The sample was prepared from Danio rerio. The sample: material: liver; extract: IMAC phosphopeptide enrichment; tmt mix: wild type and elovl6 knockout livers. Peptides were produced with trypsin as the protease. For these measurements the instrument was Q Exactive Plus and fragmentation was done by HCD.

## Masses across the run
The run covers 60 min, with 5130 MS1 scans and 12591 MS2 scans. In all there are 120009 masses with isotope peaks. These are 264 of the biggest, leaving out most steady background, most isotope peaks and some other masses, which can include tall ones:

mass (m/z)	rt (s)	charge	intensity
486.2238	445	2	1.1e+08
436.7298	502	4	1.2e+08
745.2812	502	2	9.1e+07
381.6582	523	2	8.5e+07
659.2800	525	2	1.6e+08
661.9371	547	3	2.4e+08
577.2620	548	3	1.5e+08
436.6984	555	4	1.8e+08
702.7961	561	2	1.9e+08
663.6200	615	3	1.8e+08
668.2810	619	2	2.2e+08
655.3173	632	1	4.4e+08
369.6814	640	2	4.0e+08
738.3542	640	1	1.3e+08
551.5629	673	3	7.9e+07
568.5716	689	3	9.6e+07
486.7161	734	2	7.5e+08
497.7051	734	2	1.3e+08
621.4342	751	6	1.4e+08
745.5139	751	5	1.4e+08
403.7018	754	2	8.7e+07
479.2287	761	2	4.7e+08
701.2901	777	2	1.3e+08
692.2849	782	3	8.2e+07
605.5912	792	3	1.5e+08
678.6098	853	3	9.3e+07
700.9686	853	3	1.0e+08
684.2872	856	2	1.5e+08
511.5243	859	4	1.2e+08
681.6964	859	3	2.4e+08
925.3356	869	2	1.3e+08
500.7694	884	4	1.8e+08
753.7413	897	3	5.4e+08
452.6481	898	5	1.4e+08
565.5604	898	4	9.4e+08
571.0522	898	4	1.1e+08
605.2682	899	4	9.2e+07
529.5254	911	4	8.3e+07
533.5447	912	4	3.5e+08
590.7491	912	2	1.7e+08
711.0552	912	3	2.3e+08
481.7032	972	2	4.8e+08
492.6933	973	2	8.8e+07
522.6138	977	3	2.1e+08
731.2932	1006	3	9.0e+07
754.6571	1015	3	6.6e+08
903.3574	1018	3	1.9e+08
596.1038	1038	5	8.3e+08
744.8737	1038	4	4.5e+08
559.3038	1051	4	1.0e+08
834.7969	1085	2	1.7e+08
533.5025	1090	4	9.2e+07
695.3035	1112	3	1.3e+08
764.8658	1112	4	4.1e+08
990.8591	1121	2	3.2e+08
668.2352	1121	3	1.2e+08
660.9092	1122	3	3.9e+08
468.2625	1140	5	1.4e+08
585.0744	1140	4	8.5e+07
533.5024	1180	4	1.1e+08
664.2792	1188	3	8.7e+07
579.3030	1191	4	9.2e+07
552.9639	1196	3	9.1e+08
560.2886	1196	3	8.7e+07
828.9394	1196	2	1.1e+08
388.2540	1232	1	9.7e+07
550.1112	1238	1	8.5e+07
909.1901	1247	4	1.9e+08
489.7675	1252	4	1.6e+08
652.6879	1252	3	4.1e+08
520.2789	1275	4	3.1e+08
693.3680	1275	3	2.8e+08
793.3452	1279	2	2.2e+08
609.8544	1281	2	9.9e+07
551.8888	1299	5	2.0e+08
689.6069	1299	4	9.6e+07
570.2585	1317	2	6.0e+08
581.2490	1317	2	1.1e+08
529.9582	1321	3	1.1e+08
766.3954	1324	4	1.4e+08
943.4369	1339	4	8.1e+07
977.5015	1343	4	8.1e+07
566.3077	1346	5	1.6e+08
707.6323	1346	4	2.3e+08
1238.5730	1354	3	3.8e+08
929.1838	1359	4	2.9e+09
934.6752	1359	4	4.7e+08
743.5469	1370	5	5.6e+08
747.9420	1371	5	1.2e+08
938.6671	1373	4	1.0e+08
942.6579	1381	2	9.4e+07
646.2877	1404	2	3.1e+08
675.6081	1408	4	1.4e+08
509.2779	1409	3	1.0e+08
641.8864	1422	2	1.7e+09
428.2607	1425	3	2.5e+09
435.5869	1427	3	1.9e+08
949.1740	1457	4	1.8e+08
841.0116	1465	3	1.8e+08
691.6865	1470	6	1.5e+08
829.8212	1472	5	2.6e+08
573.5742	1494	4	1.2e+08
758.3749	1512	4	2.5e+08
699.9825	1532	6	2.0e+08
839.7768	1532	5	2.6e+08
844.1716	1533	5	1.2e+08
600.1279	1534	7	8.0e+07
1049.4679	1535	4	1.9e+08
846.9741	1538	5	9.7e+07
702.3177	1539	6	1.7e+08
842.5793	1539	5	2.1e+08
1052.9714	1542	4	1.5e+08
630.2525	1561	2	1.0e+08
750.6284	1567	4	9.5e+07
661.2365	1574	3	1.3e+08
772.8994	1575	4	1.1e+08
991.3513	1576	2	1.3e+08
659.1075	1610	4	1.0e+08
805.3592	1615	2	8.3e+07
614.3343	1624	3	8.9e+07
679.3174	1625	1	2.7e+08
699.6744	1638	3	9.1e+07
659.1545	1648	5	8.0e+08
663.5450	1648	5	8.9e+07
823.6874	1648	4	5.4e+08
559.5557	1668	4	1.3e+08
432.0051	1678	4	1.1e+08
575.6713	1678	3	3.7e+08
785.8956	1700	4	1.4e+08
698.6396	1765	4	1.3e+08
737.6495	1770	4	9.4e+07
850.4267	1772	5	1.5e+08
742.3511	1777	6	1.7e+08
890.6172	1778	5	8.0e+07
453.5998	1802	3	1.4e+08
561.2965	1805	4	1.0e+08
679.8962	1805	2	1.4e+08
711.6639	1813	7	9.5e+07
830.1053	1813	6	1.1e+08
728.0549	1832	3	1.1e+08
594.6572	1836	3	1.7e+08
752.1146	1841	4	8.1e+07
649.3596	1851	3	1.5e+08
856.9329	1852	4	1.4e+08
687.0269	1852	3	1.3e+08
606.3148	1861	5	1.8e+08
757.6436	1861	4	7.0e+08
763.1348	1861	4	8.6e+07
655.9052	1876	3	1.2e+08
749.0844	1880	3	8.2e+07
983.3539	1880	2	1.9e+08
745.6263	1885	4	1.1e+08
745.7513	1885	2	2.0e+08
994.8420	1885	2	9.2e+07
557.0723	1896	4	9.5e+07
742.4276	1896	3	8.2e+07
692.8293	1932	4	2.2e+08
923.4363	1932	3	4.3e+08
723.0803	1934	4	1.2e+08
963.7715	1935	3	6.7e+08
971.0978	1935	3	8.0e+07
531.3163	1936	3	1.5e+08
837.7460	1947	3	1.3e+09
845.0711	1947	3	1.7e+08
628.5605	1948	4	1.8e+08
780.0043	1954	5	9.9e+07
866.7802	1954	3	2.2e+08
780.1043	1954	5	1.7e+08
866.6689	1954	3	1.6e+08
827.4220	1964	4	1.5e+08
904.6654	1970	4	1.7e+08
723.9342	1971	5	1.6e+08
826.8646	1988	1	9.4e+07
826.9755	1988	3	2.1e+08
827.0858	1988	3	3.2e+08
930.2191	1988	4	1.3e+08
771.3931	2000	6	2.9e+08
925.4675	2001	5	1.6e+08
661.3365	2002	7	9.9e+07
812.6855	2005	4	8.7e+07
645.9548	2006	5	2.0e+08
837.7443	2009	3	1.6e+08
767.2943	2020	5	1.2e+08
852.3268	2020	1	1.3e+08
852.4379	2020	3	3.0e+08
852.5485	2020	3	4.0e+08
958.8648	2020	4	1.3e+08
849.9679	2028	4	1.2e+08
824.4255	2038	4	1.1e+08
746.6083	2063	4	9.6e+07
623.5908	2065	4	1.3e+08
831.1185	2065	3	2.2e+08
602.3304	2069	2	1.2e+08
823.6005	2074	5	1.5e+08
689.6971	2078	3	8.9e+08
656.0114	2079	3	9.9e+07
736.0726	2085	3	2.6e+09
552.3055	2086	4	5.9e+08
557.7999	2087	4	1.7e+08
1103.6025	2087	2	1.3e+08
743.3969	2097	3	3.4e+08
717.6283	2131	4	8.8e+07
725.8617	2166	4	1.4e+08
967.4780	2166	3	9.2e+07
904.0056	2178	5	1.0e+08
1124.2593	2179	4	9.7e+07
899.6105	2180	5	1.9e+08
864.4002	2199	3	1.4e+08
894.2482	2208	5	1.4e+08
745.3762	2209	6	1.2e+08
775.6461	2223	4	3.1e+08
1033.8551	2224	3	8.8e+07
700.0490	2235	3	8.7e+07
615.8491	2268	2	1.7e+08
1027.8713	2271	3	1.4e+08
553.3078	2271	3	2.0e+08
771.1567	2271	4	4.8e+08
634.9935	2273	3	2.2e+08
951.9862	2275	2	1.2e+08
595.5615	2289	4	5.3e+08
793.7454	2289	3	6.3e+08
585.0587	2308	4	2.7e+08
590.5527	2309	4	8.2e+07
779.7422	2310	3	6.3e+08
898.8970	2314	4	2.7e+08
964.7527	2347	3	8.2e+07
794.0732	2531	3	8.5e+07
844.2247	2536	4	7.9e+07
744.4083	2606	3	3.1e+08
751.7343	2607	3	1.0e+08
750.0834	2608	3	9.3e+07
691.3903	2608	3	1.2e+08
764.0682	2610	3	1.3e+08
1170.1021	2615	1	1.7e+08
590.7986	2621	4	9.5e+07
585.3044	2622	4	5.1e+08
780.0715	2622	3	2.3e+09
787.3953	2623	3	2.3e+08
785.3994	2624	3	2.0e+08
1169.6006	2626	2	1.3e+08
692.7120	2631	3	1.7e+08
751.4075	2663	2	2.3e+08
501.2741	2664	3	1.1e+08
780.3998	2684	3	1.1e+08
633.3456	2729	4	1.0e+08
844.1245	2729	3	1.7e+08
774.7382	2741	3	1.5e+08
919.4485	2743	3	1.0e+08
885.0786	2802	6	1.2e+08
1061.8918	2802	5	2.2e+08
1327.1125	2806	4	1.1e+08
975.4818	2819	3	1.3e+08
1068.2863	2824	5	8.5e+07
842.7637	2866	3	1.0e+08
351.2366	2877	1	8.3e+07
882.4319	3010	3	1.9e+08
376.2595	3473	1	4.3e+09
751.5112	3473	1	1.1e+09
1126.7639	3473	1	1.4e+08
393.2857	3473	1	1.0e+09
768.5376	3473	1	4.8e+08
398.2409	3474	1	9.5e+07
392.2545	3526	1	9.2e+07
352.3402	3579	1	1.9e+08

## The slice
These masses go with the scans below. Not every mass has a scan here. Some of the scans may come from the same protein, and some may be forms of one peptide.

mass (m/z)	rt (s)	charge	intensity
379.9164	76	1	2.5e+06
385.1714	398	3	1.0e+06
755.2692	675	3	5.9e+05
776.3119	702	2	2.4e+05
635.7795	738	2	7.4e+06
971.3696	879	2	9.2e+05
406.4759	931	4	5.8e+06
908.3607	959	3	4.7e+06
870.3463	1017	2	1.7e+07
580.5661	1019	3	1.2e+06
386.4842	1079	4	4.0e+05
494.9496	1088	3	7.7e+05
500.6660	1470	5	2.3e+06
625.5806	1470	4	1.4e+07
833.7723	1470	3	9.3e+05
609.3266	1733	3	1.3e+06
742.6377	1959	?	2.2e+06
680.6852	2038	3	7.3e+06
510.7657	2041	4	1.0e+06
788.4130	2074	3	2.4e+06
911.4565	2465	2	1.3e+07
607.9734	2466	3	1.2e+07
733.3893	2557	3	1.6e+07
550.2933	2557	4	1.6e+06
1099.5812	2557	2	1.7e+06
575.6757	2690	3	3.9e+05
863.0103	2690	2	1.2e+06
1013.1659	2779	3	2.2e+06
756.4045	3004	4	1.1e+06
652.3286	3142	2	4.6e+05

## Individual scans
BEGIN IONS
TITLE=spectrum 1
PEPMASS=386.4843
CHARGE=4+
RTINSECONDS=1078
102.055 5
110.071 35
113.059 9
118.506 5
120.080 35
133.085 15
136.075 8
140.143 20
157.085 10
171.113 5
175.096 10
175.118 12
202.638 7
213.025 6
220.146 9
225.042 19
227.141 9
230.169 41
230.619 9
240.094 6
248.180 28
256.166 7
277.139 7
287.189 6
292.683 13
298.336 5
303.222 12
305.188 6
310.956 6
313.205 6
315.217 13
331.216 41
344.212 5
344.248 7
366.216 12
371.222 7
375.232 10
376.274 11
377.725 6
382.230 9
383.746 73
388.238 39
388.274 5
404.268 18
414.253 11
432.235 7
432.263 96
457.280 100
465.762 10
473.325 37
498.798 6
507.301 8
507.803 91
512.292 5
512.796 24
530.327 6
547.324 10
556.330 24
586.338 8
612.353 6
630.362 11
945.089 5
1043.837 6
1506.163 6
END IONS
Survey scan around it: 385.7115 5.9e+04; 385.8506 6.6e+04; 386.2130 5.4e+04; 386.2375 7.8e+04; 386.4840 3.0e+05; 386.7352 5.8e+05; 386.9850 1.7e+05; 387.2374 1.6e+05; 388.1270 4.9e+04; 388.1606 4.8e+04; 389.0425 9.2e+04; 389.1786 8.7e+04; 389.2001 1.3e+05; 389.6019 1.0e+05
Peaks accounted for:
| m/z | ion |
|---|---|
| 110.07 | imm(H) |
| 120.08 | imm(F) |
| 230.17 | tag ion |
| 256.17 | y4+++ |
| 303.22 | a1 |
| 305.19 | y5+++ |
| 315.22 | y3++ |
| 331.22 | b1 |
| 371.22 | y7+++ |
| 375.23 | y4-NH3++ |
| 376.27 | y1 |
| 383.75 | y4++ |
| 404.27 | a2 |
| 414.25 | b2-H2O |
| 432.26 | b2 |
| 457.28 | y5++ |
| 473.33 | y2 |
| 498.80 | y6-H2O++ |
| 507.80 | y6++ |
| 547.32 | y7-H2O++ |
| 556.33 | y7++ |
| 612.35 | b4-H2O |
| 630.36 | b4 |
Match: (tmt)-TTPTFHRPK(tmt)
Confidence in the match: 99%
Could also be: none
Source protein: Large ribosomal subunit protein uL23 (rpl23a, F1QGI3)

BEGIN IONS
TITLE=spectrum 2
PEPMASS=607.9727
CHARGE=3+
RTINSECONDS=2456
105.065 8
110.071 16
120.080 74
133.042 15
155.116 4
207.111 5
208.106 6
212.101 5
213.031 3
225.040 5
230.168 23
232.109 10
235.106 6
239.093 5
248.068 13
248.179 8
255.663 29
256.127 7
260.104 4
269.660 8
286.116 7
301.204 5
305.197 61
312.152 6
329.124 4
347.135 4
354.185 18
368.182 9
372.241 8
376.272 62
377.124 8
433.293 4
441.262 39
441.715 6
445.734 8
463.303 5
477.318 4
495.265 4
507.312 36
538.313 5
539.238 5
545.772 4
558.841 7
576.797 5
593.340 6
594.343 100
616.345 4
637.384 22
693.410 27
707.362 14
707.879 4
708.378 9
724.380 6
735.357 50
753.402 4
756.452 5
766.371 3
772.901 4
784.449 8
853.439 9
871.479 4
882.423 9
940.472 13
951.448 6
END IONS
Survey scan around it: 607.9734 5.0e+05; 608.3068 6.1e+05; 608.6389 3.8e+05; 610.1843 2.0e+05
Peaks accounted for:
| m/z | ion |
|---|---|
| 120.08 | imm(F) |
| 133.04 | imm(C(cam)) |
| 207.11 | int FS-CO |
| 230.17 | tag ion |
| 232.11 | int C(cam)V-CO |
| 235.11 | int FS |
| 248.07 | int SC(cam) |
| 260.10 | int C(cam)V |
| 301.20 | b1 |
| 329.12 | int SC(cam)V-H2O |
| 347.14 | int SC(cam)V |
| 372.24 | b2 |
| 376.27 | y1 |
| 441.26 | b3-H3PO4 |
| 507.31 | y2 |
| 538.31 | b4-H3PO4 |
| 539.24 | b3 |
| 594.34 | y3 |
| 637.38 | b5-H3PO4 |
| 693.41 | y4 |
| 707.36 | a5 |
| 735.36 | b5 |
| 784.45 | b6-H3PO4 |
| 853.44 | y5 |
| 871.48 | b7-H3PO4 |
| 882.42 | b6 |
| 940.47 | y6 |
| 951.45 | b7-H2O |
Match: (tmt)-AAS(ph)PVFSC(cam)VSMK(tmt)
Confidence in the match: 99%
Could also be: none
Source protein: Uncharacterized protein (LOC100334202, A0AC58J4J4)

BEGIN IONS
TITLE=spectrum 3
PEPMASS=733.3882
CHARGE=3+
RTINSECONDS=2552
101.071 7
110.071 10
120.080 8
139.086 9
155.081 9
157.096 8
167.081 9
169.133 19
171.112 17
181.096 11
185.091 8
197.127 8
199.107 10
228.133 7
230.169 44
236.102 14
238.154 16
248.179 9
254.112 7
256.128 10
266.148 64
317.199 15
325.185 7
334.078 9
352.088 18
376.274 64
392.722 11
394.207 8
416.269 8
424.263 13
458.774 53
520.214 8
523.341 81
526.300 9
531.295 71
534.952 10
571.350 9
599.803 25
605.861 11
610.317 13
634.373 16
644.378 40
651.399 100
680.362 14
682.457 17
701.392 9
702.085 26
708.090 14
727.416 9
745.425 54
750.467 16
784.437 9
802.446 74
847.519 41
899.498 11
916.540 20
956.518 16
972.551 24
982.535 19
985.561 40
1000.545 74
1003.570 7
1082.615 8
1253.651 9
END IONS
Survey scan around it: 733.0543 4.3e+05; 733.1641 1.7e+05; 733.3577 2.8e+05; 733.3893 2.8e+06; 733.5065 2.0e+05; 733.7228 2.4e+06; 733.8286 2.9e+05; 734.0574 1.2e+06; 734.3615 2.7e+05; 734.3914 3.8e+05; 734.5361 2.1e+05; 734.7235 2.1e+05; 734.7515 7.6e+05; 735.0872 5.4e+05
Peaks accounted for:
| m/z | ion |
|---|---|
| 101.07 | imm(Q) |
| 120.08 | imm(F) |
| 155.08 | int GP |
| 157.10 | int PS-CO |
| 167.08 | int PS-H2O |
| 169.13 | int PV-CO |
| 171.11 | int PT-CO |
| 181.10 | int PT-H2O |
| 185.09 | int PS |
| 197.13 | int PV |
| 199.11 | int PT |
| 228.13 | int VQ |
| 230.17 | tag ion |
| 256.13 | int TGP |
| 317.20 | b1 |
| 325.19 | int PVQ |
| 334.08 | int PSS(ph)-H2O |
| 352.09 | int PSS(ph) |
| 376.27 | y1 |
| 416.27 | b2 |
| 424.26 | y5++ |
| 458.77 | y6-H3PO4++ |
| 523.34 | y2 |
| 531.30 | b3 |
| 599.80 | y8++ |
| 634.37 | y3-NH3 |
| 644.38 | b4 |
| 651.40 | y3 |
| 727.42 | b5-H2O |
| 745.43 | b5 |
| 750.47 | y4 |
| 784.44 | b6-H2O |
| 802.45 | b6 |
| 847.52 | y5 |
| 899.50 | b7 |
| 916.54 | y6-H3PO4 |
| 972.55 | a8 |
| 982.54 | b8-H2O |
| 1000.55 | b8 |
| 1003.57 | y7-H3PO4 |
| 1253.65 | b11-H3PO4 |
Match: (tmt)-SVDITGPTPSS(ph)PVQFK(tmt)
Confidence in the match: 95%
Could also be: none
Source protein: ATP-dependent RNA helicase DDX51 (ddx51, Q6DRI7)

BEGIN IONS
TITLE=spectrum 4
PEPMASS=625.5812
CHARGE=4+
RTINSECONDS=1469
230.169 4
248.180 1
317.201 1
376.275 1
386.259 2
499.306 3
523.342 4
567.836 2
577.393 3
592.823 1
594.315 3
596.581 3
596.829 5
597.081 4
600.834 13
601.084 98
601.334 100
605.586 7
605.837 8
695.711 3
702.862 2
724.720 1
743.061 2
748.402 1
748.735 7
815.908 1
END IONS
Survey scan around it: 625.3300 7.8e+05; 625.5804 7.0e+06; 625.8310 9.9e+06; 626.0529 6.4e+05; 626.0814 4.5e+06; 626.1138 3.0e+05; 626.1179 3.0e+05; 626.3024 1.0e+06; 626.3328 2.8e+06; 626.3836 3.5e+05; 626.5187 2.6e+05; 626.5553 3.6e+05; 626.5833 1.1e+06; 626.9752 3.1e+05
Peaks accounted for:
| m/z | ion |
|---|---|
| 230.17 | tag ion |
| 317.20 | b1 |
| 376.28 | y1 |
| 386.26 | b3++ |
| 499.31 | b5++ |
| 523.34 | y2 |
| 567.84 | b6++ |
| 601.08 | prec-H3PO4++++ |
| 601.33 | prec-H3PO4++++ iso1 |
| 702.86 | y9-H3PO4++ |
| 815.91 | y11-H3PO4++ |
Match: (tmt)-SPK(tmt)PEHFQS(ph)REDFK(tmt)
Confidence in the match: 90%
Could also be: none
Source protein: SH3 domain-binding protein 4 isoform X1 (sh3bp4, A0AC58GEW8)

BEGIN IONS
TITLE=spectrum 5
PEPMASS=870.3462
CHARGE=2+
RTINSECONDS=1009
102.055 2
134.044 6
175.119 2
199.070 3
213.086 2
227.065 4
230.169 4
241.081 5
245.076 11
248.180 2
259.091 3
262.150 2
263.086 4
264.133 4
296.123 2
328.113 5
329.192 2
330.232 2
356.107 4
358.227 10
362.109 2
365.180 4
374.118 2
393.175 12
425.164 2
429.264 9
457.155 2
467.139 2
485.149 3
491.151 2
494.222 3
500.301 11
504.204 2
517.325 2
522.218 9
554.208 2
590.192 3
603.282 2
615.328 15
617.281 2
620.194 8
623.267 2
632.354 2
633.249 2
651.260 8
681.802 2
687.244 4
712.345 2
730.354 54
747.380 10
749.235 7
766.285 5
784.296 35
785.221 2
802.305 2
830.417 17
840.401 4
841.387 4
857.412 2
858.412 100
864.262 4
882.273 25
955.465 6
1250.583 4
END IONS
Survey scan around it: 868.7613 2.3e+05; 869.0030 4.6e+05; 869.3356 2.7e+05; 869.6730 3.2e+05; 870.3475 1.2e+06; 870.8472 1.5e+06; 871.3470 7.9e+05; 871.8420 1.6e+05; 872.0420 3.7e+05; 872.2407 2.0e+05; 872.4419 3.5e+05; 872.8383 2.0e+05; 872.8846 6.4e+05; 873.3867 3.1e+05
Peaks accounted for:
| m/z | ion |
|---|---|
| 102.06 | imm(E) |
| 134.04 | y1 |
| 230.17 | tag ion |
| 241.08 | int EE-H2O |
| 245.08 | y2-H2O |
| 259.09 | int EE |
| 263.09 | y2 |
| 330.23 | a1 |
| 358.23 | b1 |
| 362.11 | int PPS(ph) |
| 374.12 | y3-H2O |
| 429.26 | b2 |
| 491.15 | int PPS(ph)E |
| 500.30 | b3 |
| 590.19 | y5-H3PO4 |
| 615.33 | b4 |
| 620.19 | int PPS(ph)EE |
| 687.24 | y6-H3PO4 |
| 712.35 | b5-H2O |
| 730.35 | b5 |
| 749.24 | int PPS(ph)EEE |
| 784.30 | y7-H3PO4 |
| 785.22 | y6 |
| 830.42 | a6 |
| 840.40 | b6-H2O |
| 841.39 | b6-NH3 |
| 858.41 | b6 |
| 864.26 | y7-H2O |
| 882.27 | y7 |
| 955.47 | b7 |
| 1250.58 | b10-H3PO4 |
Match: (tmt)-QAADDQPPS(ph)EEED
Confidence in the match: 99%
Could also be: none
Source protein: E3 ubiquitin-protein ligase RNF113A (rnf113a, Q6DRF0)

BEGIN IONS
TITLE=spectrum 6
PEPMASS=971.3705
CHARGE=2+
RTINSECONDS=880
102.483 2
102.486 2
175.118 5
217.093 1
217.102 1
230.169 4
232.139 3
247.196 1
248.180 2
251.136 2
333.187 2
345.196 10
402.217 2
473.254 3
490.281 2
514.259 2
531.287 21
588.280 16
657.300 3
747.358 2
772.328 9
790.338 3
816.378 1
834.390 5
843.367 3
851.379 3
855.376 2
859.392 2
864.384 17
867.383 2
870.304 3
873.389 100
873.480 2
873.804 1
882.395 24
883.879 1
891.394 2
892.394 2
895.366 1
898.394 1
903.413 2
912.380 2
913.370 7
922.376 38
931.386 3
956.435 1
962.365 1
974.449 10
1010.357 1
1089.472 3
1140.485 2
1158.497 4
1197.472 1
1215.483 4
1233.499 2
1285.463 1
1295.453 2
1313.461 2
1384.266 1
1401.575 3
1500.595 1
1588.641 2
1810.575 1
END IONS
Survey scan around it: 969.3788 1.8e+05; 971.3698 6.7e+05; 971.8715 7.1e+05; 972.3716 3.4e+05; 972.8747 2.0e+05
Peaks accounted for:
| m/z | ion |
|---|---|
| 175.12 | y1 |
| 230.17 | tag ion |
| 232.14 | y2 |
| 333.19 | y3 |
| 345.20 | b1 |
| 402.22 | b2 |
| 473.25 | b3 |
| 514.26 | y5-NH3 |
| 531.29 | y5 |
| 588.28 | b4 |
| 657.30 | b5-H3PO4 |
| 747.36 | y7 |
| 772.33 | b6-H3PO4 |
| 816.38 | y8-H2O |
| 834.39 | y8 |
| 843.37 | b7-H3PO4 |
| 870.30 | b6 |
| 903.41 | y9-H3PO4 |
| 922.38 | prec-H3PO4++ |
| 962.37 | prec-H2O++ |
| 974.45 | y10-H3PO4 |
| 1010.36 | b8-H3PO4 |
| 1089.47 | y11-H3PO4 |
| 1313.46 | b11-H3PO4 |
Match: (tmt)-DGADS(ph)DAS(ph)SSEPTTGR
Confidence in the match: 98%
Could also be: none
Source protein: T-box transcription factor TBX2b (tbx2b, Q7ZTU9)

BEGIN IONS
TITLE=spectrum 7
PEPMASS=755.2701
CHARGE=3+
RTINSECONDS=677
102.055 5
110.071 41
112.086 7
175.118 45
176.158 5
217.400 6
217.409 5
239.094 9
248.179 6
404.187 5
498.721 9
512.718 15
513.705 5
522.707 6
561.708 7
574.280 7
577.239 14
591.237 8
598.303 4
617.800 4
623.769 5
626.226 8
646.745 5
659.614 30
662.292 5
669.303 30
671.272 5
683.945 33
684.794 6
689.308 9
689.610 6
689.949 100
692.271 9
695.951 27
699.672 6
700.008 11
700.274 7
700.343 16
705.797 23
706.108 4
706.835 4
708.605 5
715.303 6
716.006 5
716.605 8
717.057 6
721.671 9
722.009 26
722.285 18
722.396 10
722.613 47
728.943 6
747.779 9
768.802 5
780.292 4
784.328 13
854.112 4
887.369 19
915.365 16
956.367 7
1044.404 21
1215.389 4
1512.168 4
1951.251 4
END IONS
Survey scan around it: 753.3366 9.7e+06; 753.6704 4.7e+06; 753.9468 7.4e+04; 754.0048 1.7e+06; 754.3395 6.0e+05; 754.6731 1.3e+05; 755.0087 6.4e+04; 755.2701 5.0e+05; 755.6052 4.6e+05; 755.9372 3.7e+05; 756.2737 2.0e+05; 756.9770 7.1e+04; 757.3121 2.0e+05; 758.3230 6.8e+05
Peaks accounted for:
| m/z | ion |
|---|---|
| 102.06 | imm(E) |
| 110.07 | imm(H) |
| 112.09 | imm(R-NH3) |
| 175.12 | y1 |
| 404.19 | y3 |
| 513.71 | y8-H2O++ |
| 522.71 | y8++ |
| 561.71 | b7-H3PO4++ |
| 574.28 | b3-H3PO4 |
| 591.24 | y9++ |
| 626.23 | b8-H3PO4++ |
| 646.75 | y10-H2O++ |
| 669.30 | y5 |
| 689.31 | b4-H3PO4 |
| 722.61 | prec-H3PO4+++ |
| 747.78 | y12-H3PO4++ |
| 784.33 | y6 |
| 915.37 | y7 |
| 1044.40 | y8 |
Match: (tmt)-TC(cam)T(ph)DS(ph)EHEMDHQNDR
Confidence in the match: 50%
Could also be: (tmt)-T(ph)C(cam)TDS(ph)EHEMDHQNDR (prob. 50%)
The doubt is over which residue is modified.
Source protein: T-box transcription factor TBX2b (tbx2b, Q7ZTU9)

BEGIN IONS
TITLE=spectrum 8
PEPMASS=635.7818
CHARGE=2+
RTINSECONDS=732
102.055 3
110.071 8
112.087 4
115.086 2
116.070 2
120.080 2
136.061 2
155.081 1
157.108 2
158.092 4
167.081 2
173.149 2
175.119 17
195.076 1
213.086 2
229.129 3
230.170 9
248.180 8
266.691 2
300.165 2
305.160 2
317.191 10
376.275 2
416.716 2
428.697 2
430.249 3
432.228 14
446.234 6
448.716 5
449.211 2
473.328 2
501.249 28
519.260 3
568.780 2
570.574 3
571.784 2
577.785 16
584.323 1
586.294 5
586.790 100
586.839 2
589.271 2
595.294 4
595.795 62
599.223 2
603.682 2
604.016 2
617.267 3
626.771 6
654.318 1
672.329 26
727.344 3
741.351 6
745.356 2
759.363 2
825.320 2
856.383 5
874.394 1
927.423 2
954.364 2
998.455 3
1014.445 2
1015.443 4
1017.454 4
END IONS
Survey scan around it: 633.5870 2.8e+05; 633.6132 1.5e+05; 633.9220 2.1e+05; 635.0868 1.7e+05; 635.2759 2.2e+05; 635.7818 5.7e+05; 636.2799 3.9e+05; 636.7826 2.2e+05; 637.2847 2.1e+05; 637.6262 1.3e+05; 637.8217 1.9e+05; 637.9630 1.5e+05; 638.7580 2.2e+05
Peaks accounted for:
| m/z | ion |
|---|---|
| 102.06 | imm(E) |
| 112.09 | imm(R-NH3) |
| 157.11 | y1-H2O |
| 158.09 | y1-NH3 |
| 175.12 | y1 |
| 229.13 | y2-NH3 |
| 230.17 | tag ion |
| 300.17 | y3-NH3 |
| 317.19 | y3 |
| 428.70 | y8-H3PO4++ |
| 432.23 | b2 |
| 446.23 | y4 |
| 501.25 | b3-H3PO4 |
| 586.79 | prec-H3PO4++ |
| 599.22 | b3 |
| 626.77 | prec-H2O++ |
| 654.32 | y6-H2O |
| 672.33 | y6 |
| 727.34 | b5-H3PO4 |
| 741.35 | y7-H3PO4 |
| 825.32 | b5 |
| 856.38 | b6-H3PO4 |
| 927.42 | b7-H3PO4 |
| 954.36 | b6 |
| 998.46 | b8-H3PO4 |
Match: (tmt)-SDS(ph)PEEAAR
Confidence in the match: 65%
Could also be: (tmt)-S(ph)DSPEEAAR (prob. 35%)
The doubt is over which residue is modified.
Source protein: E3 ubiquitin-protein ligase HUWE1 (huwe1, A0A8M9Q812)

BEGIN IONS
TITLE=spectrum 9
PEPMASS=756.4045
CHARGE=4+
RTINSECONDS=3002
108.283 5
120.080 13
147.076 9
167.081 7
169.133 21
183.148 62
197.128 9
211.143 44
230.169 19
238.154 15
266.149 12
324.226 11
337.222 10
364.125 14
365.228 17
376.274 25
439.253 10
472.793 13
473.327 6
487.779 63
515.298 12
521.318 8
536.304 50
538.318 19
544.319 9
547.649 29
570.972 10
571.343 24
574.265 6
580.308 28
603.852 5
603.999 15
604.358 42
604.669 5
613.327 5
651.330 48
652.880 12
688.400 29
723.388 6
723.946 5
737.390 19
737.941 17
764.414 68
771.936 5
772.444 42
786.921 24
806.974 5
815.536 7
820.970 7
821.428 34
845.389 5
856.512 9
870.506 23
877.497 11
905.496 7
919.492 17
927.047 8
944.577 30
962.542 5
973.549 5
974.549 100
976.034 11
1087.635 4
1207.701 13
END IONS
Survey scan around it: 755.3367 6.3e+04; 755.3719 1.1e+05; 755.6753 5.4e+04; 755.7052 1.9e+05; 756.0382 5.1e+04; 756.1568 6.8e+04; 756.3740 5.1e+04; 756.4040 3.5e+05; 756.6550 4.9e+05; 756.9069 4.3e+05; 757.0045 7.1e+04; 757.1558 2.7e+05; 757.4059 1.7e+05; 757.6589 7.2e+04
Peaks accounted for:
| m/z | ion |
|---|---|
| 169.13 | int PV-CO |
| 183.15 | int IP-CO |
| 197.13 | int PV |
| 211.14 | int IP |
| 230.17 | tag ion |
| 324.23 | int IPI |
| 364.13 | int VS(ph)P |
| 376.27 | y1 |
| 439.25 | y5++ |
| 472.79 | b4++ |
| 487.78 | y6++ |
| 521.32 | b5++ |
| 536.30 | y2 |
| 544.32 | y7++ |
| 604.36 | b7-H3PO4++ |
| 651.33 | y3 |
| 652.88 | b8-H3PO4++ |
| 688.40 | b9-H3PO4++ |
| 737.39 | b9++ |
| 737.94 | b10-H3PO4++ |
| 764.41 | y4 |
| 786.92 | b10++ |
| 815.54 | b3 |
| 821.43 | b11-H3PO4++ |
| 877.50 | y5 |
| 919.49 | b13-H3PO4++ |
| 944.58 | b4 |
| 974.55 | y6 |
| 976.03 | b14-H3PO4++ |
| 1087.64 | y7 |
| 1207.70 | b7-H3PO4 |
Match: (tmt)-VK(tmt)EEPPS(ph)PAVS(ph)PVIPILDC(cam)K(tmt)
Confidence in the match: 99%
Could also be: none
Source protein: Histone-lysine N-methyltransferase 2C (kmt2ca, A0A8M2B9E0)

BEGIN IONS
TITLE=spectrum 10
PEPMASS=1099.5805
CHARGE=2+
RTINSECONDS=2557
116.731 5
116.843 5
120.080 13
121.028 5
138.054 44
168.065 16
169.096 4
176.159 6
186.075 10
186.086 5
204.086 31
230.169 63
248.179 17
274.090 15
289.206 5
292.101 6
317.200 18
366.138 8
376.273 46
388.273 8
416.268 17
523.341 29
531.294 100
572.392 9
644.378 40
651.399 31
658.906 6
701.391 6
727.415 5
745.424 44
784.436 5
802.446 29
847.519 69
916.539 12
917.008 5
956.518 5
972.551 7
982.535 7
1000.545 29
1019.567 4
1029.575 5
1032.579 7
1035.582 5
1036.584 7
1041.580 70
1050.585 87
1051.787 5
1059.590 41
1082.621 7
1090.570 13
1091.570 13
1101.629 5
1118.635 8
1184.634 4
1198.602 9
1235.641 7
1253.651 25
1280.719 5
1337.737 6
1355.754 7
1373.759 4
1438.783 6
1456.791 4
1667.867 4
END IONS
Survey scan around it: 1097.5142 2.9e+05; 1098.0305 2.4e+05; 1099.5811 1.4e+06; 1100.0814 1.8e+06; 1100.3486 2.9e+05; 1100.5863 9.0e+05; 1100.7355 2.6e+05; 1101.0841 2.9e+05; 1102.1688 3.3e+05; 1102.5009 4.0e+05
The same neutral mass as scan 3, at another charge and at about the same time. The peaks in common include that scan's b4, b5, b6, b8, y1, y2, y3 and y5.
Peaks accounted for:
| m/z | ion |
|---|---|
| 120.08 | imm(F) |
| 230.17 | tag ion |
| 289.21 | a1 |
| 317.20 | b1 |
| 376.27 | y1 |
| 388.27 | a2 |
| 416.27 | b2 |
| 523.34 | y2 |
| 531.29 | b3 |
| 644.38 | b4 |
| 651.40 | y3 |
| 727.42 | b5-H2O |
| 745.42 | b5 |
| 784.44 | b6-H2O |
| 802.45 | b6 |
| 847.52 | y5 |
| 916.54 | y6-H3PO4 |
| 972.55 | a8 |
| 982.54 | b8-H2O |
| 1000.55 | b8 |
| 1050.59 | prec-H3PO4++ |
| 1090.57 | prec-H2O++ |
| 1184.63 | b10 |
| 1198.60 | y8 |
| 1253.65 | b11-H3PO4 |
| 1355.75 | y11-H3PO4 |
| 1456.79 | y12-H3PO4 |
Match: (tmt)-SVDITGPTPSS(ph)PVQFK(tmt)
Confidence in the match: 99%
Could also be: none
Source protein: ATP-dependent RNA helicase DDX51 (ddx51, Q6DRI7)

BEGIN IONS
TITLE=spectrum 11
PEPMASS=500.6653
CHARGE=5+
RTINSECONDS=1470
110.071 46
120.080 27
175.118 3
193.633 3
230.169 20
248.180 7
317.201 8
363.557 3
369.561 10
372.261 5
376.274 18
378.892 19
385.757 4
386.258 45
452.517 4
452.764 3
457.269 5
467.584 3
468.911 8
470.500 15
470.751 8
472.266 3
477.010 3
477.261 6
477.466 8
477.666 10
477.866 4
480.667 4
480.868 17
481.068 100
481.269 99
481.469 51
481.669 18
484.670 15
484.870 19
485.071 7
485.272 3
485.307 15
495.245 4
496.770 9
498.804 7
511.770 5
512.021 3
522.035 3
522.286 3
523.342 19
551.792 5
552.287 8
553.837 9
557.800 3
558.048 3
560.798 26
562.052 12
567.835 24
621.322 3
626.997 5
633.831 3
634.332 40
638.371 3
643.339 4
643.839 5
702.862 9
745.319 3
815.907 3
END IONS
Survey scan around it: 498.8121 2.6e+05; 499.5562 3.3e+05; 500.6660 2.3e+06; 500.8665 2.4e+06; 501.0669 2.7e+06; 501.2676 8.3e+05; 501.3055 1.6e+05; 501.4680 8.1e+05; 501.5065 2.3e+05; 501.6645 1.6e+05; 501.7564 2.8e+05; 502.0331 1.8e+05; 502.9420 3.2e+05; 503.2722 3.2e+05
The same neutral mass as scan 4, at another charge and at about the same time. Shared peaks include that scan's b1, b3++, b6++, y1 and y2.
Peaks accounted for:
| m/z | ion |
|---|---|
| 110.07 | imm(H) |
| 120.08 | imm(F) |
| 230.17 | tag ion |
| 317.20 | b1 |
| 376.27 | y1 |
| 378.89 | b6+++ |
| 386.26 | b3++ |
| 481.07 | prec-H3PO4^5 |
| 481.27 | prec-H3PO4^5 iso1 |
| 481.47 | prec-H3PO4^5 iso2 |
| 481.67 | prec-H3PO4^5 iso3 |
| 496.77 | y6-H3PO4++ |
| 523.34 | y2 |
| 560.80 | y7-H3PO4++ |
| 567.84 | b6++ |
| 634.33 | y8-H3PO4++ |
| 638.37 | y3 |
| 702.86 | y9-H3PO4++ |
| 815.91 | y11-H3PO4++ |
Match: (tmt)-SPK(tmt)PEHFQS(ph)REDFK(tmt)
Confidence in the match: 99%
Could also be: none
Source protein: SH3 domain-binding protein 4 isoform X1 (sh3bp4, A0AC58GEW8)

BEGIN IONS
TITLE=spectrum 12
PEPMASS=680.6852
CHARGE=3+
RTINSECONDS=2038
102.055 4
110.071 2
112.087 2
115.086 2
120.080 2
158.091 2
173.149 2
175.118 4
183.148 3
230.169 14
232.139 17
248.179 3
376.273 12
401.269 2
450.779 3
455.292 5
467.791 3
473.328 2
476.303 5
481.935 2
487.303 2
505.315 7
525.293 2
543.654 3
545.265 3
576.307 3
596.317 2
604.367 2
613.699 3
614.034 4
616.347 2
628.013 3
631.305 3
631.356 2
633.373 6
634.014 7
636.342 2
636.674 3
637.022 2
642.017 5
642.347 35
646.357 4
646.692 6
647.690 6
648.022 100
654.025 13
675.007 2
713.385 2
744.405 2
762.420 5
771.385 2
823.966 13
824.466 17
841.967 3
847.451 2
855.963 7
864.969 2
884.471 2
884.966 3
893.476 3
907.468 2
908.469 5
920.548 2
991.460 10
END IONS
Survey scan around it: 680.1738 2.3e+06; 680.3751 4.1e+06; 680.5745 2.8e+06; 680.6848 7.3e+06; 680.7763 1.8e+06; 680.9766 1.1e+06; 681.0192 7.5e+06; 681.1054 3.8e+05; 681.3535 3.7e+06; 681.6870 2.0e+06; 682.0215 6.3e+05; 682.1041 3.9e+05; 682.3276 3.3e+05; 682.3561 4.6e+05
Peaks accounted for:
| m/z | ion |
|---|---|
| 102.06 | imm(E) |
| 112.09 | imm(R-NH3) |
| 120.08 | imm(F) |
| 158.09 | y1-NH3 |
| 175.12 | y1 |
| 230.17 | tag ion |
| 232.14 | y2 |
| 476.30 | b6-H3PO4++ |
| 525.29 | b6++ |
| 545.27 | y5 |
| 631.31 | y11++ |
| 648.02 | prec-H3PO4+++ |
| 675.01 | prec-NH3+++ |
| 855.96 | b13-H3PO4++ |
| 884.47 | b14-H3PO4++ |
| 884.97 | b14-H3PO4++ iso1 |
| 893.48 | b5 |
| 991.46 | y9 |
Match: (tmt)-LRLS(ph)NRPAFMPSEGR
Confidence in the match: 90%
Could also be: none
Source protein: Alpha-actinin-4 isoform X2 (actn4, A0A8M9QL95)

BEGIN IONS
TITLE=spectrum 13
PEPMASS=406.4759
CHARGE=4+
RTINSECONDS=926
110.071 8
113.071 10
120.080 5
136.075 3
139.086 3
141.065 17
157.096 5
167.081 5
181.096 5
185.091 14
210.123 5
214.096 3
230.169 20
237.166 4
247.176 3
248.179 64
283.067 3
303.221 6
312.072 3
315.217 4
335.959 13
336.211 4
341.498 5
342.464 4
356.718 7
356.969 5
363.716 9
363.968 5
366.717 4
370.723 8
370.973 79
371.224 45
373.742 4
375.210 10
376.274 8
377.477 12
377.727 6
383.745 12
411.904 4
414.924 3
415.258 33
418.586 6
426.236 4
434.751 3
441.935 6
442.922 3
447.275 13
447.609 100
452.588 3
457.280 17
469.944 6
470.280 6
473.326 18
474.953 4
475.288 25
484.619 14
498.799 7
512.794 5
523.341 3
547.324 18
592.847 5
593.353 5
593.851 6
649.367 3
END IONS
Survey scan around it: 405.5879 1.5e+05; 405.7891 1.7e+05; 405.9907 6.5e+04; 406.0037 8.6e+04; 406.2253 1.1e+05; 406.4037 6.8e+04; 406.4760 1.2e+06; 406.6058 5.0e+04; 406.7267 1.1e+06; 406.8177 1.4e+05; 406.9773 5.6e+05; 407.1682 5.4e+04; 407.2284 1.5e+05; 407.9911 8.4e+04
Compared with scan 1, the neutral mass is about 79.97 Da heavier. The peaks in common include that scan's y1, y2, y3++, y4++ and y5++.
Peaks accounted for:
| m/z | ion |
|---|---|
| 110.07 | imm(H) |
| 120.08 | imm(F) |
| 230.17 | tag ion |
| 237.17 | y2++ |
| 303.22 | a1 |
| 315.22 | y3++ |
| 376.27 | y1 |
| 383.75 | y4++ |
| 457.28 | y5++ |
| 473.33 | y2 |
| 498.80 | y6-H3PO4++ |
| 547.32 | y7-H3PO4++ |
Match: (tmt)-TTPT(ph)FHRPK(tmt)
Confidence in the match: 70%
Could also be: (tmt)-TT(ph)PTFHRPK(tmt) (prob. 10%); (tmt)-T(ph)TPTFHRPK(tmt) (prob. 5%)
The doubt is over which residue is modified.
Source protein: Large ribosomal subunit protein uL23 (rpl23a, F1QGI3)

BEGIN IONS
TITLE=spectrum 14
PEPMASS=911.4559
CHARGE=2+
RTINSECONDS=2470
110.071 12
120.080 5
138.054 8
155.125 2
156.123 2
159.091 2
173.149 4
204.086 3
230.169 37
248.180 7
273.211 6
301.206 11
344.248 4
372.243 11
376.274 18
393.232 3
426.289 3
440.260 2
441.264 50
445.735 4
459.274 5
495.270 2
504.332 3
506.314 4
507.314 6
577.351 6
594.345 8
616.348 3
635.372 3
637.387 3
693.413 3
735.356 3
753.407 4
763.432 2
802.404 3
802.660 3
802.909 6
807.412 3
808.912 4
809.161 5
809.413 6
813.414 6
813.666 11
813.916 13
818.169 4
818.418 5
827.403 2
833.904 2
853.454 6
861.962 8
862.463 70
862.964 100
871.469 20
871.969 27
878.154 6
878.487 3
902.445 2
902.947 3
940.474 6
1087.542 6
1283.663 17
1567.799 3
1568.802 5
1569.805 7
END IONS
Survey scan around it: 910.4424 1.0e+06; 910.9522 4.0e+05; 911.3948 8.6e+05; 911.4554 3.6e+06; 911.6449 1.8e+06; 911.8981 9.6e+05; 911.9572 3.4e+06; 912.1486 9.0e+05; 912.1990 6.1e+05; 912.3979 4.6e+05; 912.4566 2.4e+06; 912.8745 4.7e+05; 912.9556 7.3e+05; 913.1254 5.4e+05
The same neutral mass as scan 2, in a different charge state and at about the same time. Recurring here: scan 2's b1, b2, b5, y1, y2, y3, y4 and y6.
Peaks accounted for:
| m/z | ion |
|---|---|
| 120.08 | imm(F) |
| 230.17 | tag ion |
| 273.21 | a1 |
| 301.21 | b1 |
| 344.25 | a2 |
| 372.24 | b2 |
| 376.27 | y1 |
| 441.26 | b3-H3PO4 |
| 507.31 | y2 |
| 594.35 | y3 |
| 637.39 | b5-H3PO4 |
| 693.41 | y4 |
| 735.36 | b5 |
| 862.46 | prec-H3PO4++ |
| 862.96 | prec-H3PO4++ iso1 |
| 902.45 | prec-H2O++ |
| 902.95 | prec-H2O++ iso1 |
| 940.47 | y6 |
| 1087.54 | y7 |
| 1283.66 | y9 |
Match: (tmt)-AAS(ph)PVFSC(cam)VSMK(tmt)
Confidence in the match: 99%
Could also be: none
Source protein: Uncharacterized protein (LOC100334202, A0AC58J4J4)

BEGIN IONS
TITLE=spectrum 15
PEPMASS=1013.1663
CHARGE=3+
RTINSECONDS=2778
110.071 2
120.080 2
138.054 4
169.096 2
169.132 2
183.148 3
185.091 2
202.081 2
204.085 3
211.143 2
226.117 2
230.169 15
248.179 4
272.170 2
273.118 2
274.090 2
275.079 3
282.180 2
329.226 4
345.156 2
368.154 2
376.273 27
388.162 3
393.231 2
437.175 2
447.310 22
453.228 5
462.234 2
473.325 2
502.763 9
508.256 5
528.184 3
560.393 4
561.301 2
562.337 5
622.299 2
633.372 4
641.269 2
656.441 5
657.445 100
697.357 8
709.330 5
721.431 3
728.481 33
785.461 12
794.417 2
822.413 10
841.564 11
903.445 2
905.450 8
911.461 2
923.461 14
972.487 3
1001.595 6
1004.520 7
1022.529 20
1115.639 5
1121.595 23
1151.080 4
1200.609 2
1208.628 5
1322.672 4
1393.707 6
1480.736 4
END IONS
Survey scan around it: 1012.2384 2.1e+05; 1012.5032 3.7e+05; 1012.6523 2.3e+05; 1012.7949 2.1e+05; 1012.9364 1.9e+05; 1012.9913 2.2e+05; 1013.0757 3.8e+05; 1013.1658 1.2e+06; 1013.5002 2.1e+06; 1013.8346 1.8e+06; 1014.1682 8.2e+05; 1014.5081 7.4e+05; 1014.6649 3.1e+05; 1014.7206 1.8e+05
Peaks accounted for:
| m/z | ion |
|---|---|
| 169.10 | int AP |
| 183.15 | int PL-CO |
| 202.08 | int NS |
| 211.14 | int PL |
| 230.17 | tag ion |
| 273.12 | int SNA |
| 275.08 | int NC(cam) |
| 282.18 | int LAP |
| 329.23 | y4++ |
| 345.16 | int C(cam)LA |
| 376.27 | y1 |
| 388.16 | int NC(cam)L |
| 393.23 | b1 |
| 447.31 | y2 |
| 508.26 | b2 |
| 560.39 | y3 |
| 622.30 | b3 |
| 657.45 | y4 |
| 709.33 | b4 |
| 728.48 | y5 |
| 794.42 | a5 |
| 822.41 | b5 |
| 841.56 | y6 |
| 905.45 | b6-H2O |
| 923.46 | b6 |
| 1001.60 | y7 |
| 1004.52 | b7-H2O |
| 1022.53 | b7 |
| 1115.64 | y8 |
| 1121.60 | b8 |
| 1208.63 | b9 |
| 1322.67 | b10 |
| 1393.71 | b11 |
| 1480.74 | b12 |
Match: (tmt)-YDNSLTVVSNASC(cam)T(ph)TNC(cam)LAPLAK(tmt)
Confidence in the match: 50%
Could also be: (tmt)-YDNSLTVVSNASC(cam)TT(ph)NC(cam)LAPLAK(tmt) (prob. 40%); (tmt)-YDNSLTVVSNAS(ph)C(cam)TTNC(cam)LAPLAK(tmt) (prob. 10%)
The doubt is over which residue is modified.
Source protein: Glyceraldehyde-3-phosphate dehydrogenase (gapdh, Q5XJ10)

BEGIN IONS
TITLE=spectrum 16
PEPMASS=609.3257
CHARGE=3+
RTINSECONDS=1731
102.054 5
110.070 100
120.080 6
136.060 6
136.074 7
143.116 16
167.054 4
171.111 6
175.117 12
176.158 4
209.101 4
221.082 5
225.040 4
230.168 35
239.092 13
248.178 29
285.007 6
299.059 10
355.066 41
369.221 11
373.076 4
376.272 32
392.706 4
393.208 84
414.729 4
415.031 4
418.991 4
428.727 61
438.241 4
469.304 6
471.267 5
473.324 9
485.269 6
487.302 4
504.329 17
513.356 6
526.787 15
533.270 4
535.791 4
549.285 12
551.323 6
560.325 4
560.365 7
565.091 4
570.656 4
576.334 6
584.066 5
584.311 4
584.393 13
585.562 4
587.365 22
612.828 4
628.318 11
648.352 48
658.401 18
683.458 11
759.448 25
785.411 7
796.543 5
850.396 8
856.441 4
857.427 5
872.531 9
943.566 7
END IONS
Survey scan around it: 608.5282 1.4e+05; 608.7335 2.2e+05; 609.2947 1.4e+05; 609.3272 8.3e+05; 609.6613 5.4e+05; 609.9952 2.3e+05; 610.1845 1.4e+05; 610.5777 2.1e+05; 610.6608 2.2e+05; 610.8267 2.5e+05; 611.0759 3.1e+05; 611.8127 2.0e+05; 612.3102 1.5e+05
Peaks accounted for:
| m/z | ion |
|---|---|
| 110.07 | imm(H) |
| 209.10 | int HA |
| 230.17 | tag ion |
| 376.27 | y1 |
| 393.21 | b5++ |
| 428.73 | b6++ |
| 485.27 | b7++ |
| 487.30 | y2-NH3 |
| 504.33 | y2 |
| 526.79 | b8-H2O++ |
| 535.79 | b8++ |
| 549.29 | b3 |
| 587.37 | y3-H3PO4 |
| 612.83 | b10-H3PO4++ |
| 648.35 | b4 |
| 658.40 | y4-H3PO4 |
| 759.45 | y5-H3PO4 |
| 785.41 | b5 |
| 856.44 | b6 |
| 857.43 | y5 |
| 872.53 | y6-H3PO4 |
| 943.57 | y7-H3PO4 |
Match: (tmt)-MSTVHAITAT(ph)QK(tmt)
Confidence in the match: 98%
Could also be: none
Source protein: Glyceraldehyde-3-phosphate dehydrogenase (gapdh, Q5XJ10)

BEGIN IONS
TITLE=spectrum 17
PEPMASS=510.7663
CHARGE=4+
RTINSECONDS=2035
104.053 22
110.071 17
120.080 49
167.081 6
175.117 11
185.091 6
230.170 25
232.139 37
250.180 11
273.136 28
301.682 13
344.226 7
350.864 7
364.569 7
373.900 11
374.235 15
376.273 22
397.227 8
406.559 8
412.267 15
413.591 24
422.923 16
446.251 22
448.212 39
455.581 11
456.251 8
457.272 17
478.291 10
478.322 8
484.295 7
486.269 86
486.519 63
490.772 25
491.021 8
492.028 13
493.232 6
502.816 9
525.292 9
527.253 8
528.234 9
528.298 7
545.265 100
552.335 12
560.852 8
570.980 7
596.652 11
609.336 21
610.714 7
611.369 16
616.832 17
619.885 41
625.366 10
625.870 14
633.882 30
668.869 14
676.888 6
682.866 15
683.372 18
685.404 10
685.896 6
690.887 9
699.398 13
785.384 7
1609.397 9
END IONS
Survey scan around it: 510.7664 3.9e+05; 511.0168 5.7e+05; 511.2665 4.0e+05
The same neutral mass as scan 12, in a different charge state and at about the same time. Recurring here: that scan's b6++, y1, y2 and y5.
Peaks accounted for:
| m/z | ion |
|---|---|
| 104.05 | imm(M) |
| 120.08 | imm(F) |
| 167.08 | int PS-H2O |
| 175.12 | y1 |
| 185.09 | int PS |
| 230.17 | tag ion |
| 232.14 | y2 |
| 250.18 | b2++ |
| 273.14 | y5++ |
| 406.56 | b8+++ |
| 448.21 | y4 |
| 455.58 | b9+++ |
| 486.27 | prec-H3PO4++++ |
| 486.52 | prec-H3PO4++++ iso1 |
| 525.29 | b6++ |
| 527.25 | y5-H2O |
| 528.23 | y5-NH3 |
| 545.27 | y5 |
| 609.34 | b8++ |
| 633.88 | b9-H3PO4++ |
| 682.87 | b9++ |
| 683.37 | b9++ iso1 |
| 699.40 | b10-H3PO4++ |
Match: (tmt)-LRLS(ph)NRPAFMPSEGR
Confidence in the match: 99%
Could also be: none
Source protein: Alpha-actinin-4 isoform X2 (actn4, A0A8M9QL95)

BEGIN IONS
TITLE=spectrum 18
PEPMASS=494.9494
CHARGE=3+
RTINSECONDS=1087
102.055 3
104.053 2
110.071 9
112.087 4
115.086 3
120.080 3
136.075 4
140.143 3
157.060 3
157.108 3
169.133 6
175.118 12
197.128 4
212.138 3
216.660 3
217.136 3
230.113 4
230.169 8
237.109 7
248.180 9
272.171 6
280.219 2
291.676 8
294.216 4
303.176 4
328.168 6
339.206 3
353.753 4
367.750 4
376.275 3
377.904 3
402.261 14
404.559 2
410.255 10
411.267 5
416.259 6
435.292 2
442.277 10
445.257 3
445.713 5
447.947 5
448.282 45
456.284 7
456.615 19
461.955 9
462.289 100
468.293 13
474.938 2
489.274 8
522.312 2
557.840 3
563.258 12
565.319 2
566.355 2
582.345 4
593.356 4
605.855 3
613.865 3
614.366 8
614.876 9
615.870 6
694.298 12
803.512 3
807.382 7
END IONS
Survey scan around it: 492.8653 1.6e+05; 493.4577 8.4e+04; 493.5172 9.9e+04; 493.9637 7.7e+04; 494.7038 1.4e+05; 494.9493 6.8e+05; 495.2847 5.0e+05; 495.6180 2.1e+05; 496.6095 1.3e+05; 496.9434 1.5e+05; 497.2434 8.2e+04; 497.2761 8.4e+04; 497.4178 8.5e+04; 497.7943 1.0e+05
Peaks accounted for:
| m/z | ion |
|---|---|
| 112.09 | imm(R-NH3) |
| 120.08 | imm(F) |
| 157.11 | y1-H2O |
| 175.12 | y1 |
| 230.17 | tag ion |
| 272.17 | y2 |
| 291.68 | y5++ |
| 294.22 | b1++ |
| 367.75 | b2++ |
| 402.26 | b3-H3PO4++ |
| 462.29 | prec-H3PO4+++ |
| 489.27 | prec-NH3+++ |
| 565.32 | y5-NH3 |
| 582.35 | y5 |
| 803.51 | b3-H3PO4 |
Match: (tmt)-K(tmt)FS(ph)PGRPR
Confidence in the match: 95%
Could also be: none
Source protein: Histone-lysine N-methyltransferase 2C (kmt2ca, A0A8M2B9E0)

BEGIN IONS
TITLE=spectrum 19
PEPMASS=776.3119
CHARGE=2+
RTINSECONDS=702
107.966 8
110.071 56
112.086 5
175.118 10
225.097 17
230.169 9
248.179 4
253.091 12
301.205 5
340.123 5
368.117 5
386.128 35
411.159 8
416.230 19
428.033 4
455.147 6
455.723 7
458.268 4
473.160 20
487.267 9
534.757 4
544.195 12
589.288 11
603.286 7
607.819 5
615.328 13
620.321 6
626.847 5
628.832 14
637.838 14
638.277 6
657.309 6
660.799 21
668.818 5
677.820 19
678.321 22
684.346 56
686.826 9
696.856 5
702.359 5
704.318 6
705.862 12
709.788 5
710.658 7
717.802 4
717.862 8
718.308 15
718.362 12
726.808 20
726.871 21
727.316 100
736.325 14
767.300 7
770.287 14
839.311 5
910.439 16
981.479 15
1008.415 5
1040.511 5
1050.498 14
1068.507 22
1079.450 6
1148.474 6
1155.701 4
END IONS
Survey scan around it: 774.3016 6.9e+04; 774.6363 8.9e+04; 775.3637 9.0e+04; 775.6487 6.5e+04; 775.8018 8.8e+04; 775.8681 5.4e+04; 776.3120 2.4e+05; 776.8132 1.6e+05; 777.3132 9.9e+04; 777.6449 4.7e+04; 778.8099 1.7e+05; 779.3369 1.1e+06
Peaks accounted for:
| m/z | ion |
|---|---|
| 110.07 | imm(H) |
| 225.10 | int SH |
| 230.17 | tag ion |
| 253.09 | int HD |
| 301.21 | b1 |
| 340.12 | int SHD |
| 368.12 | y3-H2O |
| 386.13 | y3 |
| 411.16 | int ASHD |
| 416.23 | b2 |
| 455.15 | y4-H2O |
| 473.16 | y4 |
| 487.27 | b3 |
| 544.20 | y5 |
| 603.29 | b10-H3PO4++ |
| 615.33 | b4 |
| 660.80 | b11-H3PO4++ |
| 684.35 | b5-H3PO4 |
| 709.79 | b11++ |
| 727.32 | prec-H3PO4++ |
| 767.30 | prec-H2O++ |
| 770.29 | y7 |
| 839.31 | y8-H3PO4 |
| 910.44 | b7-H3PO4 |
| 981.48 | b8-H3PO4 |
| 1008.42 | b7 |
| 1068.51 | b9-H3PO4 |
| 1079.45 | b8 |
| 1148.47 | b9-H2O |
Match: (tmt)-ADAQS(ph)PEASHDD
Confidence in the match: 99%
Could also be: none
Source protein: E3 ubiquitin-protein ligase HUWE1 (huwe1, A0A8M9Q812)

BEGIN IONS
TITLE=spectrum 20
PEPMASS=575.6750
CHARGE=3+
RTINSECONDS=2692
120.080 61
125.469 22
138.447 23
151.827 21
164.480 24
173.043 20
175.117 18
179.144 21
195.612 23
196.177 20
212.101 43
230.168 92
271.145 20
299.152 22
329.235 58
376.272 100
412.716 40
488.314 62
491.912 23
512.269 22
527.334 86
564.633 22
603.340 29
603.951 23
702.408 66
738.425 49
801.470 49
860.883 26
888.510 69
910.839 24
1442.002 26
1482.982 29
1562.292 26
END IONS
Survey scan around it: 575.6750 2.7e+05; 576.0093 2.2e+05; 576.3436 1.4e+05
Peaks accounted for:
| m/z | ion |
|---|---|
| 175.12 | y1 |
| 230.17 | tag ion |
| 329.24 | b1 |
| 488.31 | y4 |
| 527.33 | b3 |
| 603.34 | y5 |
| 702.41 | y6 |
| 738.43 | b5 |
| 801.47 | y7 |
| 888.51 | y8 |
Match: (tmt)-VPTPNVSVVDLTVR
Confidence in the match: 99%
Could also be: none
Source protein: Glyceraldehyde-3-phosphate dehydrogenase (gapdh, Q5XJ10)

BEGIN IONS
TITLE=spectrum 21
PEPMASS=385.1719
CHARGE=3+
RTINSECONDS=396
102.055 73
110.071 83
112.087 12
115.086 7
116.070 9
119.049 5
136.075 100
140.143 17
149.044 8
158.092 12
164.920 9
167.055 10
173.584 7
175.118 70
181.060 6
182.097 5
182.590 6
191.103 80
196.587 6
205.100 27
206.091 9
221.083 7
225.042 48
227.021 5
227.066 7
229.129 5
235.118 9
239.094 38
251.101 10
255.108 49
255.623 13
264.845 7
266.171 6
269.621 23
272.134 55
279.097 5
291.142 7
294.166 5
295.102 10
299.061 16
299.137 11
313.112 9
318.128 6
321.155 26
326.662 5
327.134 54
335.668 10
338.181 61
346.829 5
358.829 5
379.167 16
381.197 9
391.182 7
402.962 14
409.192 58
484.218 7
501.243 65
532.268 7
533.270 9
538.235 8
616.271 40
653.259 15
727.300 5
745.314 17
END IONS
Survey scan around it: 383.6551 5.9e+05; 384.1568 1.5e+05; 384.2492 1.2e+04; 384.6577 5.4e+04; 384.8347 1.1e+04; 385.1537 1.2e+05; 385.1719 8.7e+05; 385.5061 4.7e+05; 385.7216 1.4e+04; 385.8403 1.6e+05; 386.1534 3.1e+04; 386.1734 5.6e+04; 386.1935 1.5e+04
Peaks accounted for:
| m/z | ion |
|---|---|
| 102.06 | imm(E) |
| 110.07 | imm(H) |
| 112.09 | imm(R-NH3) |
| 136.08 | imm(Y) |
| 158.09 | y1-NH3 |
| 175.12 | y1 |
| 196.59 | b3-NH3++ |
| 205.10 | b3++ |
| 251.10 | int DY-CO |
| 255.11 | b2-NH3 |
| 266.17 | int RH-CO |
| 269.62 | b4++ |
| 272.13 | b2 |
| 279.10 | int DY |
| 294.17 | int RH |
| 318.13 | b5-H2O++ |
| 321.16 | y2-NH3 |
| 327.13 | b5++ |
| 338.18 | y2 |
| 346.83 | y7+++ |
| 379.17 | prec-H2O+++ |
| 381.20 | a3 |
| 391.18 | b3-H2O |
| 409.19 | b3 |
| 484.22 | y3-NH3 |
| 501.24 | y3 |
| 538.24 | b4 |
| 616.27 | y4 |
| 653.26 | b5 |
| 727.30 | y5-H2O |
| 745.31 | y5 |
Match: DRHEDYYR
Confidence in the match: 99%
Could also be: none
Source protein: Cleavage and polyadenylation specificity factor subunit 6 (cpsf6, Q6NWC6)

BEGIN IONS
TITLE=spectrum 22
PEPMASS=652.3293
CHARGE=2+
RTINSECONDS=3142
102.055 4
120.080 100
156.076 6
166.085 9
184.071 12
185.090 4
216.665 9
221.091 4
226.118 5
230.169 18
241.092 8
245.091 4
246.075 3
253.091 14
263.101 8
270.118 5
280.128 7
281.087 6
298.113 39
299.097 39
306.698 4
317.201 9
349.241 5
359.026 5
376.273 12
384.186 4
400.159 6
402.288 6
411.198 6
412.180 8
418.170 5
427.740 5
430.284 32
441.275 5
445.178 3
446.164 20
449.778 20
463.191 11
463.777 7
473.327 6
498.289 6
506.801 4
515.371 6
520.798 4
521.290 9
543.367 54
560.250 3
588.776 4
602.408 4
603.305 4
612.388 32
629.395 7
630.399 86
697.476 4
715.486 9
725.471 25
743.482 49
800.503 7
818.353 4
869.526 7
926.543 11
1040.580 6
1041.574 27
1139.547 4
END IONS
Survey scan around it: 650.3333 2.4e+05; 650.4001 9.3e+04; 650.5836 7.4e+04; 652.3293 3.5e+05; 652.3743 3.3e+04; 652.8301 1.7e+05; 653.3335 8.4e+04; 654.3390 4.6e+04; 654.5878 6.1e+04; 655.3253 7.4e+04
Peaks accounted for:
| m/z | ion |
|---|---|
| 120.08 | imm(F) |
| 166.09 | y1 |
| 230.17 | tag ion |
| 263.10 | y2-NH3 |
| 280.13 | y2 |
| 317.20 | b1 |
| 402.29 | a2 |
| 430.28 | b2 |
| 463.19 | y5-H3PO4 |
| 515.37 | a3 |
| 543.37 | b3 |
| 602.41 | a4 |
| 612.39 | b4-H2O |
| 630.40 | b4 |
| 715.49 | a5 |
| 725.47 | b5-H2O |
| 743.48 | b5 |
| 800.50 | b6 |
| 869.53 | b7-H3PO4 |
| 926.54 | b8-H3PO4 |
| 1040.58 | b9-H3PO4 |
Match: (tmt)-SLLSLGS(ph)GNF
Confidence in the match: 99%
Could also be: none
Source protein: Dehydrogenase/reductase (SDR family) member 1 (dhrs1, Q6GQN9)

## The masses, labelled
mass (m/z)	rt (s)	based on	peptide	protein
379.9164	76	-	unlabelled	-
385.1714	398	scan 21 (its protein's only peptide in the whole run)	DRHEDYYR	cpsf6 (rests on one peptide)
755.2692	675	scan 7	(tmt)-TC(cam)T(ph)DS(ph)EHEMDHQNDR (site uncertain)	tbx2b
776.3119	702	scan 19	(tmt)-ADAQS(ph)PEASHDD	huwe1
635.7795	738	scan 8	(tmt)-SDS(ph)PEEAAR (site uncertain)	huwe1
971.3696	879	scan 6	(tmt)-DGADS(ph)DAS(ph)SSEPTTGR	tbx2b
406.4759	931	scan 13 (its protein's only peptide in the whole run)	(tmt)-TTPT(ph)FHRPK(tmt) (site uncertain)	rpl23a (rests on one peptide)
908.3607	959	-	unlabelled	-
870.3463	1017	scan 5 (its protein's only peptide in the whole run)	(tmt)-QAADDQPPS(ph)EEED	rnf113a (rests on one peptide)
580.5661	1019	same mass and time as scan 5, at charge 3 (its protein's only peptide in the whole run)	(tmt)-QAADDQPPS(ph)EEED	rnf113a (rests on one peptide)
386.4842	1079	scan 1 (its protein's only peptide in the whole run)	(tmt)-TTPTFHRPK(tmt)	rpl23a (rests on one peptide)
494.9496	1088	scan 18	(tmt)-K(tmt)FS(ph)PGRPR	kmt2ca
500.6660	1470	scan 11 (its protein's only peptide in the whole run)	(tmt)-SPK(tmt)PEHFQS(ph)REDFK(tmt)	sh3bp4 (rests on one peptide)
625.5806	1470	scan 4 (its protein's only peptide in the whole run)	(tmt)-SPK(tmt)PEHFQS(ph)REDFK(tmt)	sh3bp4 (rests on one peptide)
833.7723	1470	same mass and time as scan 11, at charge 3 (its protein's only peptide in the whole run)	(tmt)-SPK(tmt)PEHFQS(ph)REDFK(tmt)	sh3bp4 (rests on one peptide)
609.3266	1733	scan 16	(tmt)-MSTVHAITAT(ph)QK(tmt)	gapdh
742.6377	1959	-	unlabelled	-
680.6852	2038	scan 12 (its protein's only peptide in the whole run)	(tmt)-LRLS(ph)NRPAFMPSEGR	actn4 (rests on one peptide)
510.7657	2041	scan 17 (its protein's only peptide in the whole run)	(tmt)-LRLS(ph)NRPAFMPSEGR	actn4 (rests on one peptide)
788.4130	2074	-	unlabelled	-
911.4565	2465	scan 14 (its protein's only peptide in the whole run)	(tmt)-AAS(ph)PVFSC(cam)VSMK(tmt)	Uncharacterized protein (A0AC58J4J4) (rests on one peptide)
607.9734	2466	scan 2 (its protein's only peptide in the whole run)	(tmt)-AAS(ph)PVFSC(cam)VSMK(tmt)	Uncharacterized protein (A0AC58J4J4) (rests on one peptide)
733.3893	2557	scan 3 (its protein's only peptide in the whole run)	(tmt)-SVDITGPTPSS(ph)PVQFK(tmt)	ddx51 (rests on one peptide)
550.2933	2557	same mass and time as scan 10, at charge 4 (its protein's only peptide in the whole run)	(tmt)-SVDITGPTPSS(ph)PVQFK(tmt)	ddx51 (rests on one peptide)
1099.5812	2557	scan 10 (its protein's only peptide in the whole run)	(tmt)-SVDITGPTPSS(ph)PVQFK(tmt)	ddx51 (rests on one peptide)
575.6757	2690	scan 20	(tmt)-VPTPNVSVVDLTVR	gapdh
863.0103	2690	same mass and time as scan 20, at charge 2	(tmt)-VPTPNVSVVDLTVR	gapdh
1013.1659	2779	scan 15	(tmt)-YDNSLTVVSNASC(cam)T(ph)TNC(cam)LAPLAK(tmt) (site uncertain)	gapdh
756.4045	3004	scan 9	(tmt)-VK(tmt)EEPPS(ph)PAVS(ph)PVIPILDC(cam)K(tmt)	kmt2ca
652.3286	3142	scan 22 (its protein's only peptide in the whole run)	(tmt)-SLLSLGS(ph)GNF	dhrs1 (rests on one peptide)

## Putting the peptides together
- Scans 6 and 7: 2 peptides of T-box transcription factor TBX2b (tbx2b, Q7ZTU9). These scans cover residues 305-320 and 344-358 of its 687 residues.
- Scans 8 and 19: 2 peptides of E3 ubiquitin-protein ligase HUWE1 (huwe1, A0A8M9Q812). These scans cover residues 1465-1473 and 3809-3820 of its 4569 residues.
- Scans 9 and 18: 2 peptides of Histone-lysine N-methyltransferase 2C (kmt2ca, A0A8M2B9E0). These scans cover residues 854-861 and 4079-4098 of its 4958 residues.
- Scans 15, 16 and 20: 3 peptides of Glyceraldehyde-3-phosphate dehydrogenase (gapdh, Q5XJ10). These scans cover residues 138-160, 173-184 and 233-246 of its 333 residues.